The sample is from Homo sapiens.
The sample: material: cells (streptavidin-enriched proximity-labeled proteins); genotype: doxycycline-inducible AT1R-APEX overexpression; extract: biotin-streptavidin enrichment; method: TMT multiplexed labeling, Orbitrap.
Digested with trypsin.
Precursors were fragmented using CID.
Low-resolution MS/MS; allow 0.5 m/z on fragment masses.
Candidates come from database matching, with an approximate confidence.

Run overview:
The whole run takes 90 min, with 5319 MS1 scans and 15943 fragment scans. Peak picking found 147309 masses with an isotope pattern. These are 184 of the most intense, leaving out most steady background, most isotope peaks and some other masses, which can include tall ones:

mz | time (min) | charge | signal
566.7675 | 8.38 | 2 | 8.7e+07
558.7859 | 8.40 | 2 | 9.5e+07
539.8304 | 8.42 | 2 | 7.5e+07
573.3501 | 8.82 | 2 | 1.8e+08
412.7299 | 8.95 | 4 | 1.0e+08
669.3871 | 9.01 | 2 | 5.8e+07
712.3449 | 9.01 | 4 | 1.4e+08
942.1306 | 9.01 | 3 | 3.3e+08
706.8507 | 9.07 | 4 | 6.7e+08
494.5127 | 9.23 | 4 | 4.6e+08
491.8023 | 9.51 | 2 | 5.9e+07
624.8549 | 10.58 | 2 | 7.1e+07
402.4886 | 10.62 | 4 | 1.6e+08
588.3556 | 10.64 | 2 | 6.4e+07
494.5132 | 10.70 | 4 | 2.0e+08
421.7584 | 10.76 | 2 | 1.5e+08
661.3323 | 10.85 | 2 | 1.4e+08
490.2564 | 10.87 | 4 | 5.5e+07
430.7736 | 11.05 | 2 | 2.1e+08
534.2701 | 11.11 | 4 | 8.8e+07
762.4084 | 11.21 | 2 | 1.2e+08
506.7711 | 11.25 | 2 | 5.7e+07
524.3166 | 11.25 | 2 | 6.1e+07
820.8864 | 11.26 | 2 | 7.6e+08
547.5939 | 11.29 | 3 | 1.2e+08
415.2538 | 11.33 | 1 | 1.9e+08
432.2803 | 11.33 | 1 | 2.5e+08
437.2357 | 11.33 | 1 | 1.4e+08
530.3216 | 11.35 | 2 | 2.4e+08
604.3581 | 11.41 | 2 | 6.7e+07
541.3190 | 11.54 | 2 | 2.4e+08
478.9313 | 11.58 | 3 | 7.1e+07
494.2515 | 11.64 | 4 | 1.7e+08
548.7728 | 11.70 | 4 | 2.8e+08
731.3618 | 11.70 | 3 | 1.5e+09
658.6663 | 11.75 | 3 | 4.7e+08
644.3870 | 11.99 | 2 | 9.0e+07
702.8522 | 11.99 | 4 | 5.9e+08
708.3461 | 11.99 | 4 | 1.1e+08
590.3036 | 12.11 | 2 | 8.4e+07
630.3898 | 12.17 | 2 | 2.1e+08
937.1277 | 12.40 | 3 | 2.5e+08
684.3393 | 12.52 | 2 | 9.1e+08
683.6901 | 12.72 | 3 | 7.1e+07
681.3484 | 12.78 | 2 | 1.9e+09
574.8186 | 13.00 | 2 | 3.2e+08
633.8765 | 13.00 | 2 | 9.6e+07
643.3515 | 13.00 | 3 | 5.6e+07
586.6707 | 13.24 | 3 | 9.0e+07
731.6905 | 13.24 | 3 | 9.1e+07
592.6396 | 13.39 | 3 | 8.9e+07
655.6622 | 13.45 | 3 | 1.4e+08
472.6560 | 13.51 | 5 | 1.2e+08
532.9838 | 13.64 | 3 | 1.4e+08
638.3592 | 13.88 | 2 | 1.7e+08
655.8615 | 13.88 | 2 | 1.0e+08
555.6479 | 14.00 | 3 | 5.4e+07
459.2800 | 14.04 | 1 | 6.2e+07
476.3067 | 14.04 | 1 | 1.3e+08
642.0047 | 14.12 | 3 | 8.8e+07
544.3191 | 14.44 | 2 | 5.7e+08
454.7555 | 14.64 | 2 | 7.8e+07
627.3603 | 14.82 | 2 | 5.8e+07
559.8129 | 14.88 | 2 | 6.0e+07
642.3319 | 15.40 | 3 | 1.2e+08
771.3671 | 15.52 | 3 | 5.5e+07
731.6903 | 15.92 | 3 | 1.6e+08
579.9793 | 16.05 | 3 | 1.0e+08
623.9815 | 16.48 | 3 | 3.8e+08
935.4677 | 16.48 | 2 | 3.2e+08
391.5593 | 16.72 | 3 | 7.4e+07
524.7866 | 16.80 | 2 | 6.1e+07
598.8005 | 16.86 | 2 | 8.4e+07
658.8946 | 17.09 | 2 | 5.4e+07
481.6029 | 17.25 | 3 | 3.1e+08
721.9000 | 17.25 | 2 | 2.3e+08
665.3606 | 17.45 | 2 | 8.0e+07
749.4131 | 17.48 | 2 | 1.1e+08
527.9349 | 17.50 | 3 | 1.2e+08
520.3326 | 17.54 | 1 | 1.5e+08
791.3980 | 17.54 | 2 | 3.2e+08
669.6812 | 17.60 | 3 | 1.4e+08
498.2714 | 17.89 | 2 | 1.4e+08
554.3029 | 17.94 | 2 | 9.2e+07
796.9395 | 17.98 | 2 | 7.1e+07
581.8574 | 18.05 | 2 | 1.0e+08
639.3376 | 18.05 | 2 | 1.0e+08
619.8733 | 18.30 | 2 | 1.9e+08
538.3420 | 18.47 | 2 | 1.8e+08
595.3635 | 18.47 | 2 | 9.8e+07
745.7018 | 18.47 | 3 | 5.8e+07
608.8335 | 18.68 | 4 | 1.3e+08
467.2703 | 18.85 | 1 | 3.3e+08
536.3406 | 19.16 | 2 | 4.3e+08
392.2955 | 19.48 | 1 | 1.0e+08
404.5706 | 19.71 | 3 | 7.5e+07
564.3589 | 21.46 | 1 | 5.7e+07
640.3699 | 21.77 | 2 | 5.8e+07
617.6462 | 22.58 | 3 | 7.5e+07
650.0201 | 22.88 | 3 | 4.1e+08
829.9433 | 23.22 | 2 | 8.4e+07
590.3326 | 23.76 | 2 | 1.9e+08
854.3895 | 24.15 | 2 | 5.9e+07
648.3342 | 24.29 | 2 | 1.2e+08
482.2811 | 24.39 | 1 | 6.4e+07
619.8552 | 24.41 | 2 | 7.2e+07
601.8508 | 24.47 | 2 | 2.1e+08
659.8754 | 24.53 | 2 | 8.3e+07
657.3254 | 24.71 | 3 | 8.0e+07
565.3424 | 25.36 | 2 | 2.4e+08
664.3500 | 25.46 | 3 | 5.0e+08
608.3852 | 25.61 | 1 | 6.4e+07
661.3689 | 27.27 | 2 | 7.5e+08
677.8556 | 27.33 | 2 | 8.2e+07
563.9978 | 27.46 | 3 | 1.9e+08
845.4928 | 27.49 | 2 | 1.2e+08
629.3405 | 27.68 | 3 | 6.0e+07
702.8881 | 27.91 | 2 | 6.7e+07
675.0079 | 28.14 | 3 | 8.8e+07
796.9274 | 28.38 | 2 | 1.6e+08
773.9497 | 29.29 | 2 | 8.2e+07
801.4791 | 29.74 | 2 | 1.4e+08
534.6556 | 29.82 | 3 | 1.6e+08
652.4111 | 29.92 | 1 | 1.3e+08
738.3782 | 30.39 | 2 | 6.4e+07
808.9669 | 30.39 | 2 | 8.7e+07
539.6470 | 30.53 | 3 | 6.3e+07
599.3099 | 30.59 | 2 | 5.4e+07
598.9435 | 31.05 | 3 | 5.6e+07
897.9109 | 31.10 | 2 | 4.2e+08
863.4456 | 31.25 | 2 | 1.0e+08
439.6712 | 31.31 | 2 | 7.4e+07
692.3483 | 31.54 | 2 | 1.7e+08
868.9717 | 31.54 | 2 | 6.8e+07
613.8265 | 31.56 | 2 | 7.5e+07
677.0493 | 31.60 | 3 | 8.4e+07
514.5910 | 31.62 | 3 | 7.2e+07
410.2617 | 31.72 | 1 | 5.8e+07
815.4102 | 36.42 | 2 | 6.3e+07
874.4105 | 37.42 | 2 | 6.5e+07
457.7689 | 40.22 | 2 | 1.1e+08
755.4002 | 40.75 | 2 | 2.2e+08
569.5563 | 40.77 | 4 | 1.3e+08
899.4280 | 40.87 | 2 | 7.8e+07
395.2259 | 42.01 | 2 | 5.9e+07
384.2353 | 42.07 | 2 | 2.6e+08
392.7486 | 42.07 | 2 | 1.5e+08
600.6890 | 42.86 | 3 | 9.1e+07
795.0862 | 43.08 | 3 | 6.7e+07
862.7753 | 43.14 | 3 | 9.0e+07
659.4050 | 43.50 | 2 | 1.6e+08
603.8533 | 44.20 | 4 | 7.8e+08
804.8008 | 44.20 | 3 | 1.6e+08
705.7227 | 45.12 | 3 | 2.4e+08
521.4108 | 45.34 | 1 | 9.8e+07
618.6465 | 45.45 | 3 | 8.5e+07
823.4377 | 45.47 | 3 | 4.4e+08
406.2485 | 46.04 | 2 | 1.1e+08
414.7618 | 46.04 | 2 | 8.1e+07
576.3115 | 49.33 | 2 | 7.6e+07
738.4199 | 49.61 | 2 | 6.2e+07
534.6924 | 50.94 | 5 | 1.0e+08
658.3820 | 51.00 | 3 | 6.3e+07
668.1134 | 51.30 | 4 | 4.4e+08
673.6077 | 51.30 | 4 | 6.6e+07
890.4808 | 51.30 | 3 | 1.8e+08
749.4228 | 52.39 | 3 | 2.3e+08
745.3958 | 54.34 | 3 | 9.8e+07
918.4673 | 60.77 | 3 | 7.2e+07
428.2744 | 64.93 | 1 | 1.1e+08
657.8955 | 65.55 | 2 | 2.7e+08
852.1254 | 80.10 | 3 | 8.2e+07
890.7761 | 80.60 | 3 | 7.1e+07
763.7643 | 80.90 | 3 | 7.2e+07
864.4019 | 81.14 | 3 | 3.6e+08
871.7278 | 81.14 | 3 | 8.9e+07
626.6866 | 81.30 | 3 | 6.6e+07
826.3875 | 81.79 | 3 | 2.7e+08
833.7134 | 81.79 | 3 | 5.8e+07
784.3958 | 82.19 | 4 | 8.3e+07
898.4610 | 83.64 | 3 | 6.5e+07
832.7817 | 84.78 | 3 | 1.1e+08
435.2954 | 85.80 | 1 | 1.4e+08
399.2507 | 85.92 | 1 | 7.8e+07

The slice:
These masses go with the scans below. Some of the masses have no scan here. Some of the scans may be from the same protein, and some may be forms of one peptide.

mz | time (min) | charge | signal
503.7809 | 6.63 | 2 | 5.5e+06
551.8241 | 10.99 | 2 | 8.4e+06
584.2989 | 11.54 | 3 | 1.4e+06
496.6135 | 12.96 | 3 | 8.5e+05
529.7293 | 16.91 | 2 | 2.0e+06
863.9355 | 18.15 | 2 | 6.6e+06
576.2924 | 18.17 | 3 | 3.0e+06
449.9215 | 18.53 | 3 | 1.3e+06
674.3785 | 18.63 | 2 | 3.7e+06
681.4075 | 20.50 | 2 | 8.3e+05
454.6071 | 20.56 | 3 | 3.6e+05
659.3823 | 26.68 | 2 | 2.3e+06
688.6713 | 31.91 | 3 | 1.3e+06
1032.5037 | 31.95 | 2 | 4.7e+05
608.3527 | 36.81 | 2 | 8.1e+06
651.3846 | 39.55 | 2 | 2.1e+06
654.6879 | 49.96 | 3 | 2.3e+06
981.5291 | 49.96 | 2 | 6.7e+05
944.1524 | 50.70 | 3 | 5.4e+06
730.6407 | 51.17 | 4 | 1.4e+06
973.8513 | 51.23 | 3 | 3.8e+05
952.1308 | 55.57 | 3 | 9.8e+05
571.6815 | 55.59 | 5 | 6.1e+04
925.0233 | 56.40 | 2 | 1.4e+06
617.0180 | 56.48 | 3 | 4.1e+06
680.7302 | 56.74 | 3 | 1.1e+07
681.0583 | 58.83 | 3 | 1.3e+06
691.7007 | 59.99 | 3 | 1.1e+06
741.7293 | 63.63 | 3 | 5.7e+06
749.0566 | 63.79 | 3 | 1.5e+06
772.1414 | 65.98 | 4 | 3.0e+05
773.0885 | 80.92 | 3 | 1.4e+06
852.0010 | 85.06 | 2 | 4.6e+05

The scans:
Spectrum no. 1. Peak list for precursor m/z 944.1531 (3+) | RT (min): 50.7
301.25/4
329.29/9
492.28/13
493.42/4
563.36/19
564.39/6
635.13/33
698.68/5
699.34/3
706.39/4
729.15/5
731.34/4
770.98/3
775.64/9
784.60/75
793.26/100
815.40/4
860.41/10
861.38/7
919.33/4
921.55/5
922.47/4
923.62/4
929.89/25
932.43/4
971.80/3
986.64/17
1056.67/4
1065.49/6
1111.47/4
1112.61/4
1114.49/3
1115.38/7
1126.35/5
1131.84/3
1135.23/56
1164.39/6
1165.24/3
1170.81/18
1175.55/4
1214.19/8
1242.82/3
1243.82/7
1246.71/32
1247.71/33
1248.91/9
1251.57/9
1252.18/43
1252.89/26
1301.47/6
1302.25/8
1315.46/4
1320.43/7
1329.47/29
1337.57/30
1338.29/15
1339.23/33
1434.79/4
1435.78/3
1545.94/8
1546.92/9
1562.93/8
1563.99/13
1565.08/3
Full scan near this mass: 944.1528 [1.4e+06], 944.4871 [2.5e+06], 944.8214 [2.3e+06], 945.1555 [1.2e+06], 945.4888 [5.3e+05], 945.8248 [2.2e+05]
Annotation:
860.41	y8
729.15	y13++
793.26	y14++
1251.57	y23++
329.29	b1
492.28	b2
563.36	b3
731.34	b5
1246.71	b10
1114.49	b19++
301.25	a1
493.42	b2 13C
564.39	b3 13C
861.38	y8 13C
Interpretation: (tmt)-VYAPASTLVDQPYANEGTVVVTER plus a sodium ion in place of a proton (+21.982 Da), site not determined
ID confidence: possible
Source protein: Desmoglein-2 (DSG2, Q14126), if the peptide is right

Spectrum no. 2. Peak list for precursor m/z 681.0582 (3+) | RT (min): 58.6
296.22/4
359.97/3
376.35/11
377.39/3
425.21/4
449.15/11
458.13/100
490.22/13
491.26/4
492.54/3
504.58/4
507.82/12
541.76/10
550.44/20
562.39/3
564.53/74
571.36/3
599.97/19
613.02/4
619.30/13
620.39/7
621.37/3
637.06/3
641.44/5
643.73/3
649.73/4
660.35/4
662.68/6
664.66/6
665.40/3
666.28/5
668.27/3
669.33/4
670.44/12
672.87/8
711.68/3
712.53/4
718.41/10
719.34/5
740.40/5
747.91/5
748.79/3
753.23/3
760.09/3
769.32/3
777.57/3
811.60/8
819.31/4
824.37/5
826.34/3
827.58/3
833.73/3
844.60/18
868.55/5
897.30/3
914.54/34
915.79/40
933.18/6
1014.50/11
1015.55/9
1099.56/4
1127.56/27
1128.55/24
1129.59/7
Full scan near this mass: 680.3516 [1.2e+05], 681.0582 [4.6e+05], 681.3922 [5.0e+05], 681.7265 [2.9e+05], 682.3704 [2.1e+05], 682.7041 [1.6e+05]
Annotation:
376.35	y1
490.22	y2
619.30	y3
718.41	y4
914.54	y6
458.13	y6++
571.36	b3
670.44	b4
1014.50	b7
507.82	b7++
1127.56	b8
564.53	b8++
377.39	y1 13C
491.26	y2 13C
719.34	y4 13C
1015.55	b7 13C
1128.55	b8 13C
Interpretation: (tmt)-ILDVNDN(deam)IPVVENK(tmt)
ID confidence: possible
Also possible: (tmt)-ILDVN(deam)DNIPVVENK(tmt) [possible]
The fragments leave the site open.
Source protein: Desmoglein-2 (DSG2, Q14126)

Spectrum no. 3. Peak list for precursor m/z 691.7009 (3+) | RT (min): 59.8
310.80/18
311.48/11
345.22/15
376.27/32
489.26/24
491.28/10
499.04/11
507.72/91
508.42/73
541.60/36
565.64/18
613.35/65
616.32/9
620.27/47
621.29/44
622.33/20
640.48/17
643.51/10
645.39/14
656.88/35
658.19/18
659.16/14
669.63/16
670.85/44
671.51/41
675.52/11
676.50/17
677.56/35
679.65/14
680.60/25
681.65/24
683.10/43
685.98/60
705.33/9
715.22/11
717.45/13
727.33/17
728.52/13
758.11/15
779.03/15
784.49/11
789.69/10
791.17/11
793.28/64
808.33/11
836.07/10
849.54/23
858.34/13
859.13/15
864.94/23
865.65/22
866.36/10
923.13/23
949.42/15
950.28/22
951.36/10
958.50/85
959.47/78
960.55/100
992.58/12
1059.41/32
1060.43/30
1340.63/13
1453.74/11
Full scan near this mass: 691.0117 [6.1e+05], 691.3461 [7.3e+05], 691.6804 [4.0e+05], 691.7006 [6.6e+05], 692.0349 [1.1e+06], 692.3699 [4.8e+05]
Annotation:
376.27	y1
489.26	y2
640.48	y3
727.33	y4
507.72	y7++
565.64	y8++
658.19	y10++
715.22	y11++
808.33	y12++
864.94	y13++
345.22	b1
645.39	b3
1059.41	b7
717.45	b11++
793.28	b12++
849.54	b13++
685.98	precursor-H2O+++
Interpretation: (tmt)-DNWISVDSVTSEIK(tmt) + a sodium ion in place of a proton (+21.982 Da) (site open)
ID confidence: probable
Source protein: Desmoglein-2 (DSG2, Q14126)

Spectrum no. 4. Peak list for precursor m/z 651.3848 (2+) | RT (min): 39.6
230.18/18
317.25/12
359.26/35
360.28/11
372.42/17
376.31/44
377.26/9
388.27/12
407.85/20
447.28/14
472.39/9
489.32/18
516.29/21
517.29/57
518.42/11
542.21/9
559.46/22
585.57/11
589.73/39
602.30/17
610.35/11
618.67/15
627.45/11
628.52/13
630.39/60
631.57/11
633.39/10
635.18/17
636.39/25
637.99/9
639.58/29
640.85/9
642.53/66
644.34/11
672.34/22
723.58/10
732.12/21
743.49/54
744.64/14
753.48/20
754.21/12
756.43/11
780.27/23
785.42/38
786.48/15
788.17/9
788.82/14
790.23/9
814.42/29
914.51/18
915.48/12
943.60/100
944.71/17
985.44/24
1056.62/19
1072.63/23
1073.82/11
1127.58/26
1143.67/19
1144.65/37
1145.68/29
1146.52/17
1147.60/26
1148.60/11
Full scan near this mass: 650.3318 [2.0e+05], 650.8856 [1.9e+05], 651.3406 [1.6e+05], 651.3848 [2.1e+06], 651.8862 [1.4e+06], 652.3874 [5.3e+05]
Annotation:
359.26	y3
559.46	y5
672.34	y6
785.42	y7
914.51	y8
985.44	y9
317.25	b1
388.27	b2
517.29	b3
630.39	b4
743.49	b5
814.42	b6
943.60	b7
1056.62	b8
1127.58	b9
489.32	a3
602.30	a4
642.53	precursor-H2O++
518.42	b3 13C
631.57	b4 13C
744.64	b5 13C
786.48	y7 13C
915.48	y8 13C
944.71	b7 13C
Interpretation: (tmt)-SAEILAEIAR
ID confidence: confident
Source protein: Anamorsin (CIAPIN1, Q6FI81)

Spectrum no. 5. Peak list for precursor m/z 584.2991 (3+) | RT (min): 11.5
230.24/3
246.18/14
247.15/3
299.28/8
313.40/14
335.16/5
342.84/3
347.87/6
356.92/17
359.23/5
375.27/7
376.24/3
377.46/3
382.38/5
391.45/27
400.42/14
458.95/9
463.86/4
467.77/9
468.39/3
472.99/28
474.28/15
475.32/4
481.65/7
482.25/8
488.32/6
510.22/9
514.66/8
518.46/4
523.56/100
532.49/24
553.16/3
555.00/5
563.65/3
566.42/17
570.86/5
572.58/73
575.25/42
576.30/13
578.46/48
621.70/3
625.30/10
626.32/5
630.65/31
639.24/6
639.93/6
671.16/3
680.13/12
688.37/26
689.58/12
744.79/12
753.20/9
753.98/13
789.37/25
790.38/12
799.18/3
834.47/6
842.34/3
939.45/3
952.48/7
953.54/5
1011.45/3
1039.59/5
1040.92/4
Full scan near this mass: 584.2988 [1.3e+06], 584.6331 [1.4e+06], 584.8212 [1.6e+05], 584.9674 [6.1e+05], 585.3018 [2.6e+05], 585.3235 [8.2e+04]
Annotation:
246.18	y2
375.27	y3
474.28	y4
575.25	y5
688.37	y6
952.48	y8
1039.59	y9
359.23	b1
488.32	b2
625.30	b3
313.40	b3++
356.92	b4++
400.42	b5++
481.65	b6++
532.49	b7++
639.24	b9++
753.20	b11++
467.77	y8-H2O++
472.99	b6-H2O++
523.56	b7-H2O++
789.37	y7 or b12++
578.46	precursor-H2O+++
475.32	y4 13C
576.30	y5 13C
626.32	b3 13C
953.54	y8 13C
Interpretation: (tmt)-EEHSSYTLTVEAR
ID confidence: confident
Source protein: Desmoglein-2 (DSG2, Q14126)

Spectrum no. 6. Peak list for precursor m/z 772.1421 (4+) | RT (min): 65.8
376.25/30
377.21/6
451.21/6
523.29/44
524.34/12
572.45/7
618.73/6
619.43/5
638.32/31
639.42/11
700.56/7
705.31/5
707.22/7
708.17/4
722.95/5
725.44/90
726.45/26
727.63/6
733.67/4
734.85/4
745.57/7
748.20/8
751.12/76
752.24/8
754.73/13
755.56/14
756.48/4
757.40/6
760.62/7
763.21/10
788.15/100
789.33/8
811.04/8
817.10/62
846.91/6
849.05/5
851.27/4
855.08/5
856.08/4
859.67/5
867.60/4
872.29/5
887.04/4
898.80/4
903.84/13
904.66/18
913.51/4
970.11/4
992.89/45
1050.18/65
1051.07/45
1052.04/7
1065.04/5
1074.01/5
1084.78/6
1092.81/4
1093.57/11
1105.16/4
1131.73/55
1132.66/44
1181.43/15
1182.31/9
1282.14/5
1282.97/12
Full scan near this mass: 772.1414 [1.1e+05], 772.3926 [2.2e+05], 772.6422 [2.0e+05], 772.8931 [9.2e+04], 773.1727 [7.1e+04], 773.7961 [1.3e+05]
Annotation:
376.25	y1
523.29	y2
638.32	y3
725.44	y4
754.73	y11++
572.45	b3
992.89	b16++
1050.18	b17++
1131.73	b18++
1181.43	b19++
1282.14	b21++
377.21	y1 13C
524.34	y2 13C
639.42	y3 13C
726.45	y4 13C
Interpretation: (tmt)-TIQSELGDYDPELHGVDYVSDFK(tmt)
ID confidence: confident
Source protein: Protein 4.1 (EPB41, P11171)

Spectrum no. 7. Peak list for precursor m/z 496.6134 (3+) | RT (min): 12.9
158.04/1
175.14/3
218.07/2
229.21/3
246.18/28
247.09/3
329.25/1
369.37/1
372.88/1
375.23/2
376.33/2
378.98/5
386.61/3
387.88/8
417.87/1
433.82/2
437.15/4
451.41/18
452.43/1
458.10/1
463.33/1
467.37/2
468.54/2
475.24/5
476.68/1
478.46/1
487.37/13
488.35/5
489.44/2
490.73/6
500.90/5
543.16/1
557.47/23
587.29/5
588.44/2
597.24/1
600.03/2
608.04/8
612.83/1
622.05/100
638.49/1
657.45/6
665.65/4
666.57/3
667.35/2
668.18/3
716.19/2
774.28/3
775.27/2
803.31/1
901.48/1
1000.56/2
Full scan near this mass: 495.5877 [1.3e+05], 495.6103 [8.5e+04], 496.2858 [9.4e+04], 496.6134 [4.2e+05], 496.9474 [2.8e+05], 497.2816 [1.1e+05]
Annotation:
175.14	y1
246.18	y2
375.23	y3
587.29	y5
901.48	b6
451.41	b6++
1000.56	b7
500.90	b7++
557.47	b8++
622.05	b9++
229.21	y2-NH3
490.73	precursor-H2O+++
588.44	y5 13C
Interpretation: (tmt)-RPMASEVLEAR
ID confidence: confident
Source protein: Phosphatidylinositol 4-phosphate 5-kinase type-1 alpha (PIP5K1A, Q99755)

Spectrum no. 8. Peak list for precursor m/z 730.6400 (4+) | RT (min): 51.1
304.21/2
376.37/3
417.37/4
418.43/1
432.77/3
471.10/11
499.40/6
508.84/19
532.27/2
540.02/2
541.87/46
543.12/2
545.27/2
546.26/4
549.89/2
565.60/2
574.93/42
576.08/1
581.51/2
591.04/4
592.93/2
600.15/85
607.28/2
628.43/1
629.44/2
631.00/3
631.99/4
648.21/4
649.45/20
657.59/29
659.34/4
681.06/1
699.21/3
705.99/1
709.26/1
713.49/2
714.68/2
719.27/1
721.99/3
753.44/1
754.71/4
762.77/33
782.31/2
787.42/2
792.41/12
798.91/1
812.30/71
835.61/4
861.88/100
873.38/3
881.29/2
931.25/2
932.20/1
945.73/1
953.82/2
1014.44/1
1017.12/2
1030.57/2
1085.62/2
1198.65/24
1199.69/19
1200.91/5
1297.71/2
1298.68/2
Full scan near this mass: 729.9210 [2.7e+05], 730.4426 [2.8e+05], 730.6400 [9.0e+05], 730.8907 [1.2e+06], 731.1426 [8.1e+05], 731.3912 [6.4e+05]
Annotation:
417.37	y3
546.26	y4
659.34	y5
1198.65	y10
600.15	y10++
649.45	y11++
699.21	y12++
549.89	b8++
657.59	b10++
762.77	b12++
812.30	b13++
861.88	b14++
418.43	y3 13C
1199.69	y10 13C
Interpretation: (tmt)-LPGDHSYVSQPLVVPADQQLEIER
ID confidence: confident
Source protein: Protein FAM171A1 (FAM171A1, Q5VUB5)

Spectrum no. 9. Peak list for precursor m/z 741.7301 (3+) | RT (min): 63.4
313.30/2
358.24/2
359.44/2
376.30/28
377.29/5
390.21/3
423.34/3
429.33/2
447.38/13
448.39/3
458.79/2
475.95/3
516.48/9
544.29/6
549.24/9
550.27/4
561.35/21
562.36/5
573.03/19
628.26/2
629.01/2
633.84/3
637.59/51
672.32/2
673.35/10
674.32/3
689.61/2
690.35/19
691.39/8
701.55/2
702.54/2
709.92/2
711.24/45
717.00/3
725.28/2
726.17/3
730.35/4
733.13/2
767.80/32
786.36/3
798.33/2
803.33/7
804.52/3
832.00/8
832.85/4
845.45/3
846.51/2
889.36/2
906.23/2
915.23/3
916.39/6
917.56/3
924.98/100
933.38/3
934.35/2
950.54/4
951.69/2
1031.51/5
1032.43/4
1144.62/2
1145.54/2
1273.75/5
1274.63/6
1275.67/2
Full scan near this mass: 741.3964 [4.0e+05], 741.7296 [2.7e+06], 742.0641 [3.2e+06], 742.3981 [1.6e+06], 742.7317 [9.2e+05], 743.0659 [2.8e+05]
Annotation:
376.30	y1
447.38	y2
561.35	y3
690.35	y4
950.54	y6
549.24	b3
845.45	b6
916.39	b7
1031.51	b8
516.48	b8++
1144.62	b9
573.03	b9++
1273.75	b10
637.59	b10++
711.24	b11++
767.80	b12++
832.00	b13++
544.29	y3-NH3
673.35	y4-NH3
377.29	y1 13C
550.27	b3 13C
562.36	y3 13C
674.32	y4-NH3 13C
691.39	y4 13C
846.51	b6 13C
917.56	b7 13C
951.69	y6 13C
1032.43	b8 13C
Interpretation: (tmt)-SMTPAQADLEFLENAK(tmt)
ID confidence: confident
Source protein: Protein 4.1 (EPB41, P11171)

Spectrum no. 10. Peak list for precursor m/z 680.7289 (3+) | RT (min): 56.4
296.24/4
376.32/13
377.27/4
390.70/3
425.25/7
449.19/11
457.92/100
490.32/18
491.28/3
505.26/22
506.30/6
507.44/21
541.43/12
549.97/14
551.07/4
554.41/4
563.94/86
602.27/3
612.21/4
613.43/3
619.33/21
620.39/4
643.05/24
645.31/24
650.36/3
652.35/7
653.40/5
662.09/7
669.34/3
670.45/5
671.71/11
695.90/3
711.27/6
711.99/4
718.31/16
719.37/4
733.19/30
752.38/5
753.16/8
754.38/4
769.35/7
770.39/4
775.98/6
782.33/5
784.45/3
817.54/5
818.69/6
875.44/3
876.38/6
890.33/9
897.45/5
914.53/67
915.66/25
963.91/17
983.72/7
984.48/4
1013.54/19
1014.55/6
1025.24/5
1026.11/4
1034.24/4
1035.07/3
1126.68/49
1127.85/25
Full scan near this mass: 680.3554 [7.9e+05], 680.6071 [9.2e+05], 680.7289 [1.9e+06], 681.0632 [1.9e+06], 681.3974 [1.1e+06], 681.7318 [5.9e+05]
Annotation:
376.32	y1
490.32	y2
619.33	y3
718.31	y4
817.54	y5
914.53	y6
457.92	y6++
670.45	b4
784.45	b5
1013.54	b7
507.44	b7++
1126.68	b8
563.94	b8++
775.98	b12++
377.27	y1 13C
491.28	y2 13C
620.39	y3 13C
719.37	y4 13C
915.66	y6 13C
1014.55	b7 13C
1127.85	b8 13C
Interpretation: (tmt)-ILDVNDNIPVVENK(tmt)
ID confidence: confident
Source protein: Desmoglein-2 (DSG2, Q14126)

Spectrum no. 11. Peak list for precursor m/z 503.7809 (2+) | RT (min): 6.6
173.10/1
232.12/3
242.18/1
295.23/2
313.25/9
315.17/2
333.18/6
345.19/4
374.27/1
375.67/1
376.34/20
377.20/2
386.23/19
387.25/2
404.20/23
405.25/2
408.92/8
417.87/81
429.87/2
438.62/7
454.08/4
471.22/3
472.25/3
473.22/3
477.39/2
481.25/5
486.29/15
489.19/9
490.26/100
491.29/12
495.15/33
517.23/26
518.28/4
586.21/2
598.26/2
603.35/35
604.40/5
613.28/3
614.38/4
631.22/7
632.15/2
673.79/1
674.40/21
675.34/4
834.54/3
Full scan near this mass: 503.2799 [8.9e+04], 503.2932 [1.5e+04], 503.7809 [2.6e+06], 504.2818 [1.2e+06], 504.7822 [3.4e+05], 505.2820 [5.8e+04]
Annotation:
376.34	y1
490.26	y2
603.35	y3
674.40	y4
834.54	y5
417.87	y5++
173.10	b2
333.18	b3
404.20	b4
517.23	b5
631.22	b6
472.25	y2-H2O
473.22	y2-NH3
386.23	b4-H2O
613.28	b6-H2O
614.38	b6-NH3
489.19	a5
495.15	precursor-H2O++
377.20	y1 13C
387.25	b4-H2O 13C
405.25	b4 13C
491.29	y2 13C
518.28	b5 13C
604.40	y3 13C
632.15	b6 13C
675.34	y4 13C
Interpretation: TAC(cam)AINK(tmt)
ID confidence: confident
Source protein: Protein FAM98A (FAM98A, Q8NCA5) (or a close relative)

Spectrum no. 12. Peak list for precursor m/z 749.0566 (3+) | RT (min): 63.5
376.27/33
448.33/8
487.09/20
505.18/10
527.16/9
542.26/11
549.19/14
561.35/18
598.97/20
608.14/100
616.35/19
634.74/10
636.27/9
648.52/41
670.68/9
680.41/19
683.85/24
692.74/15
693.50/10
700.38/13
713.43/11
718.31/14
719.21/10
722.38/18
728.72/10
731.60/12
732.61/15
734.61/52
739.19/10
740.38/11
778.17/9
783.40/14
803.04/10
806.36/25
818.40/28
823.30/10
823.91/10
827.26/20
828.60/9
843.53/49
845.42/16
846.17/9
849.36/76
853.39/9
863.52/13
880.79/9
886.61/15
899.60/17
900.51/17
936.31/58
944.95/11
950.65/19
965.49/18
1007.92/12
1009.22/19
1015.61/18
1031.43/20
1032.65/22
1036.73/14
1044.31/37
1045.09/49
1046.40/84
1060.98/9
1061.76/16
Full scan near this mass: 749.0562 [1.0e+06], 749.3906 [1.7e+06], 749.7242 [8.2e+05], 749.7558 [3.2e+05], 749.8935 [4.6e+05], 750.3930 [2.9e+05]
Relative to scan 9, the neutral mass is about 21.98 Da heavier. The peaks in common include that scan's b3, b6, b8, y1, y3 and y6. Shifted by that mass, divided by the ion's charge: scan 9's b10++ to 648.52.
Annotation:
376.27	y1
561.35	y3
950.65	y6
608.14	y8++
849.36	y13++
899.60	y14++
448.33	b2
549.19	b3
845.42	b6
1031.43	b8
648.52	b10++
Interpretation: (tmt)-SMTPAQADLEFLENAK(tmt) and a sodium ion in place of a proton (+21.982 Da), position not fixed by the fragments
ID confidence: probable
Source protein: Protein 4.1 (EPB41, P11171)

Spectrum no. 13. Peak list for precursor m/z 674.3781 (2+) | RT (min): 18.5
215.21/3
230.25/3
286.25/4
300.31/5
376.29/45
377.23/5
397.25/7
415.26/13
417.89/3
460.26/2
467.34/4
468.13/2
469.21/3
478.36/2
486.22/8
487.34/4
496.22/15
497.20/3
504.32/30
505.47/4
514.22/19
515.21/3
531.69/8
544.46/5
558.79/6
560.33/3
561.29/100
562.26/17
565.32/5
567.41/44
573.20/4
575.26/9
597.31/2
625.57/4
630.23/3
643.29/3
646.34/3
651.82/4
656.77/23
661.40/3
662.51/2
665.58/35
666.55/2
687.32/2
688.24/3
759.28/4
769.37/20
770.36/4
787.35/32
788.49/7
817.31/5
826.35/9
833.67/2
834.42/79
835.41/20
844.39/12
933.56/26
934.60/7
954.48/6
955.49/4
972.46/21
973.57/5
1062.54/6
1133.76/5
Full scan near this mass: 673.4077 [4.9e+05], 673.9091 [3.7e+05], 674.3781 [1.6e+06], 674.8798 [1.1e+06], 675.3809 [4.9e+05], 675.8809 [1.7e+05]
Annotation:
376.29	y1
504.32	y2
561.29	y3
834.42	y5
933.56	y6
467.34	y6++
1062.54	y7
567.41	y8++
215.21	b2
286.25	b3
415.26	b4
514.22	b5
787.35	b7
844.39	b8
972.46	b9
397.25	b4-H2O
496.22	b5-H2O
769.37	b7-H2O
826.35	b8-H2O
954.48	b9-H2O
646.34	a6
665.58	precursor-H2O++
377.23	y1 13C
497.20	b5-H2O 13C
505.47	y2 13C
515.21	b5 13C
562.26	y3 13C
770.36	b7-H2O 13C
788.49	b7 13C
835.41	y5 13C
934.60	y6 13C
973.57	b9 13C
Interpretation: TLAEVC(cam)LGQK(tmt)
ID confidence: confident
Source protein: Desmoglein-2 (DSG2, Q14126)

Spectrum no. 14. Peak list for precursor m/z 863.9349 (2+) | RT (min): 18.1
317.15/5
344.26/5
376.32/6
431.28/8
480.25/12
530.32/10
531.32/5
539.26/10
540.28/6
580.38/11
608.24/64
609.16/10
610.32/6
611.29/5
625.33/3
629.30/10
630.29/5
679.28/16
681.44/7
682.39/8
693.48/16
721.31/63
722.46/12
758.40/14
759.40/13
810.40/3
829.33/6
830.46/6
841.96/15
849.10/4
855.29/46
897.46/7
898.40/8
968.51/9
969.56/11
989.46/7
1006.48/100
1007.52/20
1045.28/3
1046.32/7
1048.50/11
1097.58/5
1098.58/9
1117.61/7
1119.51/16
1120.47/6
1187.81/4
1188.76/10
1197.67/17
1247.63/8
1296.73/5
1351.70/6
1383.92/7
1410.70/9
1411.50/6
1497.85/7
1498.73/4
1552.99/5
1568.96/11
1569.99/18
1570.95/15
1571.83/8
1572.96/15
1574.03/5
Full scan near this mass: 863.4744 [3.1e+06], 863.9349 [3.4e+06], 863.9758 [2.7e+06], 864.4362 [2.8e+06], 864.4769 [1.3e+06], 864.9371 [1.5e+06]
Annotation:
679.28	y6
1006.48	y9
1119.51	y10
1247.63	y11
1410.70	y12
317.15	b1
480.25	b2
608.24	b3
721.31	b4
1048.50	b7
989.46	y9-NH3
580.38	a3
693.48	a4
855.29	precursor-H2O++
609.16	b3 13C
722.46	b4 13C
1007.52	y9 13C
1120.47	y10 13C
Interpretation: (tmt)-SYQIPTENSMTAR
ID confidence: confident
Source protein: Desmoglein-2 (DSG2, Q14126)

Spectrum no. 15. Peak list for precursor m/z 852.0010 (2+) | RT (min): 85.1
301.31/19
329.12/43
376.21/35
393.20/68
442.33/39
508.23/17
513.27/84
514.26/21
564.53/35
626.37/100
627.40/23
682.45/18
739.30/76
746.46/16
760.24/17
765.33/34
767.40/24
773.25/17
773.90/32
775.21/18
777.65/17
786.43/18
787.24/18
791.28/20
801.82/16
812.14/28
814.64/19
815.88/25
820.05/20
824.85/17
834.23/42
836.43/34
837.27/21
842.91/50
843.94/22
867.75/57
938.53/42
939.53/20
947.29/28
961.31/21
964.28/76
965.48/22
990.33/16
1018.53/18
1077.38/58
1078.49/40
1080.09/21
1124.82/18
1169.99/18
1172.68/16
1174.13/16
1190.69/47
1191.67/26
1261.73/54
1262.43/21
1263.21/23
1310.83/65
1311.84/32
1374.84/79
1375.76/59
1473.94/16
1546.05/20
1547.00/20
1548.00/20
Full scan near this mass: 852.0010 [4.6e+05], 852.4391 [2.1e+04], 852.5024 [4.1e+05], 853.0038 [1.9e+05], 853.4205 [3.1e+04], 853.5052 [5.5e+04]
Annotation:
393.20	y3
508.23	y4
765.33	y6
836.43	y7
964.28	y8
1077.38	y9
1190.69	y10
1261.73	y11
1374.84	y12
329.12	b1
442.33	b2
513.27	b3
626.37	b4
739.30	b5
867.75	b6
938.53	b7
1124.82	b8
1310.83	b10
1172.68	y10-H2O
301.31	a1
842.91	precursor-H2O++
514.26	b3 13C
627.40	b4 13C
837.27	y7 13C
939.53	b7 13C
965.48	y8 13C
1078.49	y9 13C
1191.67	y10 13C
1311.84	b10 13C
1375.76	y12 13C
Interpretation: (tmt)-VLALIQAWADAFR
ID confidence: probable
Source protein: TOM1-like protein 2 (TOM1L2, Q6ZVM7)

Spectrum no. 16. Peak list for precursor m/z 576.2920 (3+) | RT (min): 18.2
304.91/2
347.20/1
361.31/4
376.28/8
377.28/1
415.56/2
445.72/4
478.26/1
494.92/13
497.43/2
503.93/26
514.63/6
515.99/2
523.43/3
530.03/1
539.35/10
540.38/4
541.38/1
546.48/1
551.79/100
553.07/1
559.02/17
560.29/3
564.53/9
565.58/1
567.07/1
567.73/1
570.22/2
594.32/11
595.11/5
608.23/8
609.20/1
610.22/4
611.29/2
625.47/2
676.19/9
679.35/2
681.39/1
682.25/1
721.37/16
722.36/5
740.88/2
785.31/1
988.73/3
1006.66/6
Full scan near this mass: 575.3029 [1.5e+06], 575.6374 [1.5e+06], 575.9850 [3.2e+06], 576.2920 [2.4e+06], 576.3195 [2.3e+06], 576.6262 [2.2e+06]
The same neutral mass as scan 14, in a different charge state and at about the same time. Recurring here: scan 14's b3, b4 and y9.
Annotation:
1006.66	y9
503.93	y9++
560.29	y10++
608.23	b3
721.37	b4
625.47	b9++
494.92	y9-H2O++
515.99	b7-H2O++
609.20	b3 13C
722.36	b4 13C
Interpretation: (tmt)-SYQIPTENSMTAR
ID confidence: confident
Source protein: Desmoglein-2 (DSG2, Q14126)

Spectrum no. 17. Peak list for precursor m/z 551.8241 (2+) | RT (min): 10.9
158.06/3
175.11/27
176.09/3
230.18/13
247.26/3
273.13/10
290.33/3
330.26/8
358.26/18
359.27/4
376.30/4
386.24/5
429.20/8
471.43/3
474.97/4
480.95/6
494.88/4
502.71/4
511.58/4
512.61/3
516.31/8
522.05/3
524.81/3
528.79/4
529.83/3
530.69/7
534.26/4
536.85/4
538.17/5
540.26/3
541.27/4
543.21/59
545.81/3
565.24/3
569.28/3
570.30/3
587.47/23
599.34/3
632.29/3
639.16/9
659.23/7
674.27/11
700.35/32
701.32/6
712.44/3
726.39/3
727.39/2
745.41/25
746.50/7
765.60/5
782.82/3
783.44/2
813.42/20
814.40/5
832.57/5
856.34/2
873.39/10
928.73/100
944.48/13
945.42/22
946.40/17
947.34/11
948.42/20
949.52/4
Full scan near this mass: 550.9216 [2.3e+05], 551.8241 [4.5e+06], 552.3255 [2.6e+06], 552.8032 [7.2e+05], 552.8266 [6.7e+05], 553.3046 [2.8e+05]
Annotation:
175.11	y1
290.33	y2
674.27	y6
745.41	y7
358.26	b1
429.20	b2
700.35	b5
813.42	b6
928.73	b7
158.06	y1-NH3
273.13	y2-NH3
386.24	y3-NH3
330.26	a1
516.31	b3 or y4
587.47	y5 or b4
543.21	precursor-H2O++
359.27	b1 13C
701.32	b5 13C
746.50	y7 13C
814.40	b6 13C
Interpretation: (tmt)-QASALIDR
ID confidence: confident
Source protein: Protein 4.1 (EPB41, P11171) (or a close relative)

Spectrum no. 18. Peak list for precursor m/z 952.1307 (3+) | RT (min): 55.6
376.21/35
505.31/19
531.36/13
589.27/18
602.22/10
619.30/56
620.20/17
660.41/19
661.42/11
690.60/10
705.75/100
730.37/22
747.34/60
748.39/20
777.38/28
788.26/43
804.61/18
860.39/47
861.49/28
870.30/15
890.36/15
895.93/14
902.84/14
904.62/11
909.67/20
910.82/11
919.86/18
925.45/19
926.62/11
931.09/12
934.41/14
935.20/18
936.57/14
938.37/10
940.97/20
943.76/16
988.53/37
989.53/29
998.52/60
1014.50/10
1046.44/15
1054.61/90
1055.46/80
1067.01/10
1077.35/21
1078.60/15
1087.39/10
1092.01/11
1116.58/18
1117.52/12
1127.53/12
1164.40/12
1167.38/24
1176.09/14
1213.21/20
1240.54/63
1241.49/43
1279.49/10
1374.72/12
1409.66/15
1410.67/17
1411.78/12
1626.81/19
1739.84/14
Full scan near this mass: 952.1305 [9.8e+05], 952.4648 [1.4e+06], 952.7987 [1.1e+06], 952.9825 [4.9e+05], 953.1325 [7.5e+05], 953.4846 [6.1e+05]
Annotation:
376.21	y1
505.31	y2
619.30	y3
747.34	y4
860.39	y5
988.53	y6
1116.58	y7
589.27	b3
660.41	b4
788.26	b5
1077.35	b7
1164.40	b8
1409.66	b10
705.75	b10++
870.30	b13++
934.41	b14++
1054.61	b16++
1240.54	b19++
730.37	y4-NH3
620.20	y3 13C
661.42	b4 13C
748.39	y4 13C
861.49	y5 13C
989.53	y6 13C
1117.52	y7 13C
Interpretation: (tmt)-DMLAQC(cam)ESNMSELQQLQNEK(tmt)
ID confidence: confident
Source protein: Serine/threonine-protein kinase 10 (STK10, O94804)

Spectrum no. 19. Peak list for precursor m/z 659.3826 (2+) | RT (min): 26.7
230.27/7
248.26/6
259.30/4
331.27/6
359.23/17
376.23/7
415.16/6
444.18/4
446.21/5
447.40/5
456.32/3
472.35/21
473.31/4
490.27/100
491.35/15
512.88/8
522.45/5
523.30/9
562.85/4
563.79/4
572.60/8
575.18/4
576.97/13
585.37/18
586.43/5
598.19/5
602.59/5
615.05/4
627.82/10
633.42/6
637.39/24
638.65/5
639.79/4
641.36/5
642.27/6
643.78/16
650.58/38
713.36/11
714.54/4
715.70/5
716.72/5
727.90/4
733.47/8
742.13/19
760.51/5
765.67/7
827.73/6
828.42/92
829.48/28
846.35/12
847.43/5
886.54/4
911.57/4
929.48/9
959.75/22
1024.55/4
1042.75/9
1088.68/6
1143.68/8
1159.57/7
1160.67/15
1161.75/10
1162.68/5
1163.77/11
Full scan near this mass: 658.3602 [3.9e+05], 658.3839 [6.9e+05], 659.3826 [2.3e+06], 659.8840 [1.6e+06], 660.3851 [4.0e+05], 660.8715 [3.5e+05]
Annotation:
490.27	y4
733.47	y6
846.35	y7
959.75	y8
359.23	b1
472.35	b2
585.37	b3
713.36	b4
828.42	b5
929.48	b6
1042.75	b7
1143.68	b8
911.57	b6-H2O
1024.55	b7-H2O
331.27	a1
444.18	a2
650.58	precursor-H2O++
491.35	y4 13C
586.43	b3 13C
714.54	b4 13C
829.48	b5 13C
847.43	y7 13C
Interpretation: (tmt)-ELLQDTLTR
ID confidence: confident
Source protein: Centrosomal protein of 89 kDa (CEP89, Q96ST8)

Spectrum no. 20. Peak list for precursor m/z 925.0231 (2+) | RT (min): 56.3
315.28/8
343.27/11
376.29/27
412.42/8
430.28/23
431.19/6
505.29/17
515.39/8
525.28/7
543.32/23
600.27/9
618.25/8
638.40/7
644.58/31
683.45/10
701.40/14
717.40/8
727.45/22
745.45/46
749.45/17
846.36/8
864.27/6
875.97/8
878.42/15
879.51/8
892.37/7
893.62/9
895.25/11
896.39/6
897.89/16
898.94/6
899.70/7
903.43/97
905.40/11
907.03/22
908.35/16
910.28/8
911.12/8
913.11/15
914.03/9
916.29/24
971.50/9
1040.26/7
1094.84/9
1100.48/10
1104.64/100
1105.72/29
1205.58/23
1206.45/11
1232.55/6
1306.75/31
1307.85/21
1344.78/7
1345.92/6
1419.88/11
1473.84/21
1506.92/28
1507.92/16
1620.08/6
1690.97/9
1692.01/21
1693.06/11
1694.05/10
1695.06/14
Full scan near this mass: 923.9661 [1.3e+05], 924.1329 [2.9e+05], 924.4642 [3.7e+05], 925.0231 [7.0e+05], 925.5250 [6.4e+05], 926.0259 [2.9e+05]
Annotation:
376.29	y1
505.29	y2
618.25	y3
749.45	y4
878.42	y5
1104.64	y7
1205.58	y8
1306.75	y9
1419.88	y10
1506.92	y11
343.27	b1
430.28	b2
543.32	b3
644.58	b4
745.45	b5
971.50	b7
1100.48	b8
1344.78	b10
1473.84	b11
412.42	b2-H2O
525.28	b3-H2O
727.45	b5-H2O
315.28	a1
515.39	a3
717.40	a5
916.29	precursor-H2O++
431.19	b2 13C
879.51	y5 13C
1105.72	y7 13C
1206.45	y8 13C
1307.85	y9 13C
1345.92	b10 13C
1507.92	y11 13C
Interpretation: (tmt)-LSITTPEEMIEK(tmt)
ID confidence: confident
Source protein: Coxsackievirus and adenovirus receptor (CXADR, P78310)

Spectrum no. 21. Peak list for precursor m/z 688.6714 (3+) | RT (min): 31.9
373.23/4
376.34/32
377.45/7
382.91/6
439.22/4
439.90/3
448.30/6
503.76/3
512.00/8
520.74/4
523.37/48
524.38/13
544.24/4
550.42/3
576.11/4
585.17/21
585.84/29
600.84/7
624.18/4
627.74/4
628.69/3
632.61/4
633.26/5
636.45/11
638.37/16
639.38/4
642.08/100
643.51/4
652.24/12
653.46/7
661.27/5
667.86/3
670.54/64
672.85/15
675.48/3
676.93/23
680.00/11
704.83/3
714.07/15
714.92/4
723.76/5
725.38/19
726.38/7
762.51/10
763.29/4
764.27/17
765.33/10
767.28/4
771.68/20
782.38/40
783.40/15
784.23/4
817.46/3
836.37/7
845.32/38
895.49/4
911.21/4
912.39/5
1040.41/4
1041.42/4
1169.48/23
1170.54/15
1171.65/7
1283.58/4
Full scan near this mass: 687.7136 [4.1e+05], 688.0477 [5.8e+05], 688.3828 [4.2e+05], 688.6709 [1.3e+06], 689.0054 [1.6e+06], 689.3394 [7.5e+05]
Annotation:
376.34	y1
523.37	y2
638.37	y3
725.38	y4
782.38	y5
895.49	y6
448.30	y6++
652.24	b3
767.28	b4
1040.41	b7
520.74	b7++
1169.48	b8
585.17	b8++
642.08	b9++
670.54	b10++
714.07	b11++
771.68	b12++
845.32	b13++
661.27	b10-H2O++
704.83	b11-H2O++
762.51	b12-H2O++
377.45	y1 13C
524.38	y2 13C
639.38	y3 13C
726.38	y4 13C
783.40	y5 13C
1170.54	b8 13C
Interpretation: (tmt)-C(cam)YVDGSEEIGSDFK(tmt)
ID confidence: confident
Source protein: Coxsackievirus and adenovirus receptor (CXADR, P78310)

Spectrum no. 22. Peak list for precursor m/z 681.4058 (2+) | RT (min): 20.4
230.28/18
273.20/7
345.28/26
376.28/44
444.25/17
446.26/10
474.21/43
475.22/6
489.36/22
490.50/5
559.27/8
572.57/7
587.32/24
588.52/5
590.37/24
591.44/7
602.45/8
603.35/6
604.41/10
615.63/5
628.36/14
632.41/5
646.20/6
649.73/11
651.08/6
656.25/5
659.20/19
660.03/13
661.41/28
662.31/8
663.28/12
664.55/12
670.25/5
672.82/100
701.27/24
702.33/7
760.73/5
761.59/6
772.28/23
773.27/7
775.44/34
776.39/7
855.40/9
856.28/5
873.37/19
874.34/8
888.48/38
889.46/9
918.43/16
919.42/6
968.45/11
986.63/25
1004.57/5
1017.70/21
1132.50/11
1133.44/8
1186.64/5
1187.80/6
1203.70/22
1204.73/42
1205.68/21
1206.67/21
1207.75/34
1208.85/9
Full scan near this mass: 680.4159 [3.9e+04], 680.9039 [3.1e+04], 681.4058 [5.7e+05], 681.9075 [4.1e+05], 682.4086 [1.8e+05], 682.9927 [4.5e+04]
Annotation:
376.28	y1
489.36	y2
590.37	y3
661.41	y4
775.44	y5
888.48	y6
1017.70	y7
345.28	b1
474.21	b2
587.32	b3
701.27	b4
772.28	b5
873.37	b6
986.63	b7
855.40	b6-H2O
968.45	b7-H2O
446.26	a2
559.27	a3
475.22	b2 13C
490.50	y2 13C
591.44	y3 13C
662.31	y4 13C
702.33	b4 13C
773.27	b5 13C
776.39	y5 13C
856.28	b6-H2O 13C
874.34	b6 13C
889.46	y6 13C
Interpretation: (tmt)-DELNATLK(tmt)
ID confidence: confident
Source protein: Centrosomal protein of 89 kDa (CEP89, Q96ST8)

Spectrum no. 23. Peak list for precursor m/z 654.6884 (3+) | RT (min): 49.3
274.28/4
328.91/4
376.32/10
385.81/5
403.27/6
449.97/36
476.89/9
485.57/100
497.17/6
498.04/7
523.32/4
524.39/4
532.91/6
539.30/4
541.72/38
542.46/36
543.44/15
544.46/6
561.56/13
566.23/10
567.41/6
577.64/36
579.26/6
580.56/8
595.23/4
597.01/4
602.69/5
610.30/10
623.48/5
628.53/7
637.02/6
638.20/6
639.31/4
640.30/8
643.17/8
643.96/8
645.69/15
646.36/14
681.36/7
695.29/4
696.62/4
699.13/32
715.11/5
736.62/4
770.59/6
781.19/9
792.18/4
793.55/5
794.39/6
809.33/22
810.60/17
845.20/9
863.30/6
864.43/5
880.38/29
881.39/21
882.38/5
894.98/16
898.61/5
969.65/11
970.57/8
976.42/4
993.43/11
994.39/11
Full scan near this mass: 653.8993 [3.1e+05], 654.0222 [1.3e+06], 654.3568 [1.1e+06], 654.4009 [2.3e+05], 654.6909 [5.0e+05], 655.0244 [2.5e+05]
Annotation:
274.28	y2
403.27	y3
566.23	y4
695.29	y5
809.33	y6
880.38	y7
993.43	y8
497.17	y8++
597.01	y10++
810.60	y14++
898.61	b6
449.97	b6++
969.65	b7
485.57	b7++
541.72	b8++
577.64	b9++
699.13	b11++
845.20	b13++
976.42	y8-NH3
881.39	y7 13C
970.57	b7 13C
Interpretation: (tmt)-IEAINQAIANEYEVR
ID confidence: confident
Source protein: Protein FAM98A (FAM98A, Q8NCA5)

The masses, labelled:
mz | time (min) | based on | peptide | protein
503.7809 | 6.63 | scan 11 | TAC(cam)AINK(tmt) | FAM98A (or a close relative)
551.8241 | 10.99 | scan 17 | (tmt)-QASALIDR | EPB41 (or a close relative)
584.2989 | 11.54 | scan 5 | (tmt)-EEHSSYTLTVEAR | DSG2
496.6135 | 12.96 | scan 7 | (tmt)-RPMASEVLEAR | PIP5K1A
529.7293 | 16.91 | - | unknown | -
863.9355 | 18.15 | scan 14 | (tmt)-SYQIPTENSMTAR | DSG2
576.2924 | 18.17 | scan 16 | (tmt)-SYQIPTENSMTAR | DSG2
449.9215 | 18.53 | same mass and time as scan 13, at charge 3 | TLAEVC(cam)LGQK(tmt) | DSG2
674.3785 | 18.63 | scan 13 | TLAEVC(cam)LGQK(tmt) | DSG2
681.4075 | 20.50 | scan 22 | (tmt)-DELNATLK(tmt) | CEP89
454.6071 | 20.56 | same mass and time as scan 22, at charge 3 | (tmt)-DELNATLK(tmt) | CEP89
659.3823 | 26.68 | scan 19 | (tmt)-ELLQDTLTR | CEP89
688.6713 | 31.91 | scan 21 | (tmt)-C(cam)YVDGSEEIGSDFK(tmt) | CXADR
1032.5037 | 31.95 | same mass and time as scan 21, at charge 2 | (tmt)-C(cam)YVDGSEEIGSDFK(tmt) | CXADR
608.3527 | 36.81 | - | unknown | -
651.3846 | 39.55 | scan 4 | (tmt)-SAEILAEIAR | CIAPIN1
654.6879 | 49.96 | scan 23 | (tmt)-IEAINQAIANEYEVR | FAM98A
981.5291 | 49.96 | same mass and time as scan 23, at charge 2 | (tmt)-IEAINQAIANEYEVR | FAM98A
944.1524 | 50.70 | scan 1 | (tmt)-VYAPASTLVDQPYANEGTVVVTER plus a sodium ion in place of a proton (+21.982 Da), site not determined (only a guess) | DSG2, if the peptide is right
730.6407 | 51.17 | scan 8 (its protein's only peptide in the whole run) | (tmt)-LPGDHSYVSQPLVVPADQQLEIER | FAM171A1 (rests on one peptide)
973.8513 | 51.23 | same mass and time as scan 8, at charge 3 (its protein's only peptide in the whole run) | (tmt)-LPGDHSYVSQPLVVPADQQLEIER | FAM171A1 (rests on one peptide)
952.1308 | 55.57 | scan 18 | (tmt)-DMLAQC(cam)ESNMSELQQLQNEK(tmt) | STK10
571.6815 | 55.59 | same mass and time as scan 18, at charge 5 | (tmt)-DMLAQC(cam)ESNMSELQQLQNEK(tmt) | STK10
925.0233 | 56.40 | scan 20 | (tmt)-LSITTPEEMIEK(tmt) | CXADR
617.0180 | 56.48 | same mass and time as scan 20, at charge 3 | (tmt)-LSITTPEEMIEK(tmt) | CXADR
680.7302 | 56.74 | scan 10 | (tmt)-ILDVNDNIPVVENK(tmt) | DSG2
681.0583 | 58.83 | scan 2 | (tmt)-ILDVNDN(deam)IPVVENK(tmt) (site uncertain) | DSG2
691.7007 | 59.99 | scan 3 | (tmt)-DNWISVDSVTSEIK(tmt) plus a sodium ion in place of a proton (+21.982 Da), site not determined | DSG2
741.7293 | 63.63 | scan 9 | (tmt)-SMTPAQADLEFLENAK(tmt) | EPB41
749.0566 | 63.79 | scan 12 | (tmt)-SMTPAQADLEFLENAK(tmt) with a sodium ion in place of a proton (+21.982 Da); the site is not settled | EPB41
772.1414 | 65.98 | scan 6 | (tmt)-TIQSELGDYDPELHGVDYVSDFK(tmt) | EPB41
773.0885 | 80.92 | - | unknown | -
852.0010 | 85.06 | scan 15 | (tmt)-VLALIQAWADAFR | TOM1L2

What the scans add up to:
- Scans 2, 3, 5, 10, 13, 14 and 16: 5 peptides of Desmoglein-2 (DSG2, Q14126). These scans cover residues 230-242, 262-275, 435-448, 835-844 and 1060-1072 of its 1118 residues. Scan 1 may belong here too.
- Scans 6, 9, 12 and 17: 3 peptides of Protein 4.1 (EPB41, P11171). These scans cover residues 332-354, 376-391 and 519-526 of its 864 residues. 1 of the peptides could also come from a close relative.
- Scans 11 and 23: 2 peptides of Protein FAM98A (FAM98A, Q8NCA5). These scans cover residues 204-218 and 290-296 of its 518 residues. 1 of the peptides could also come from a close relative.
- Scans 19 and 22: 2 peptides of Centrosomal protein of 89 kDa (CEP89, Q96ST8). These scans cover residues 381-388 and 734-742 of its 783 residues.
- Scans 20 and 21: 2 peptides of Coxsackievirus and adenovirus receptor (CXADR, P78310). These scans cover residues 20-31 and 146-159 of its 365 residues.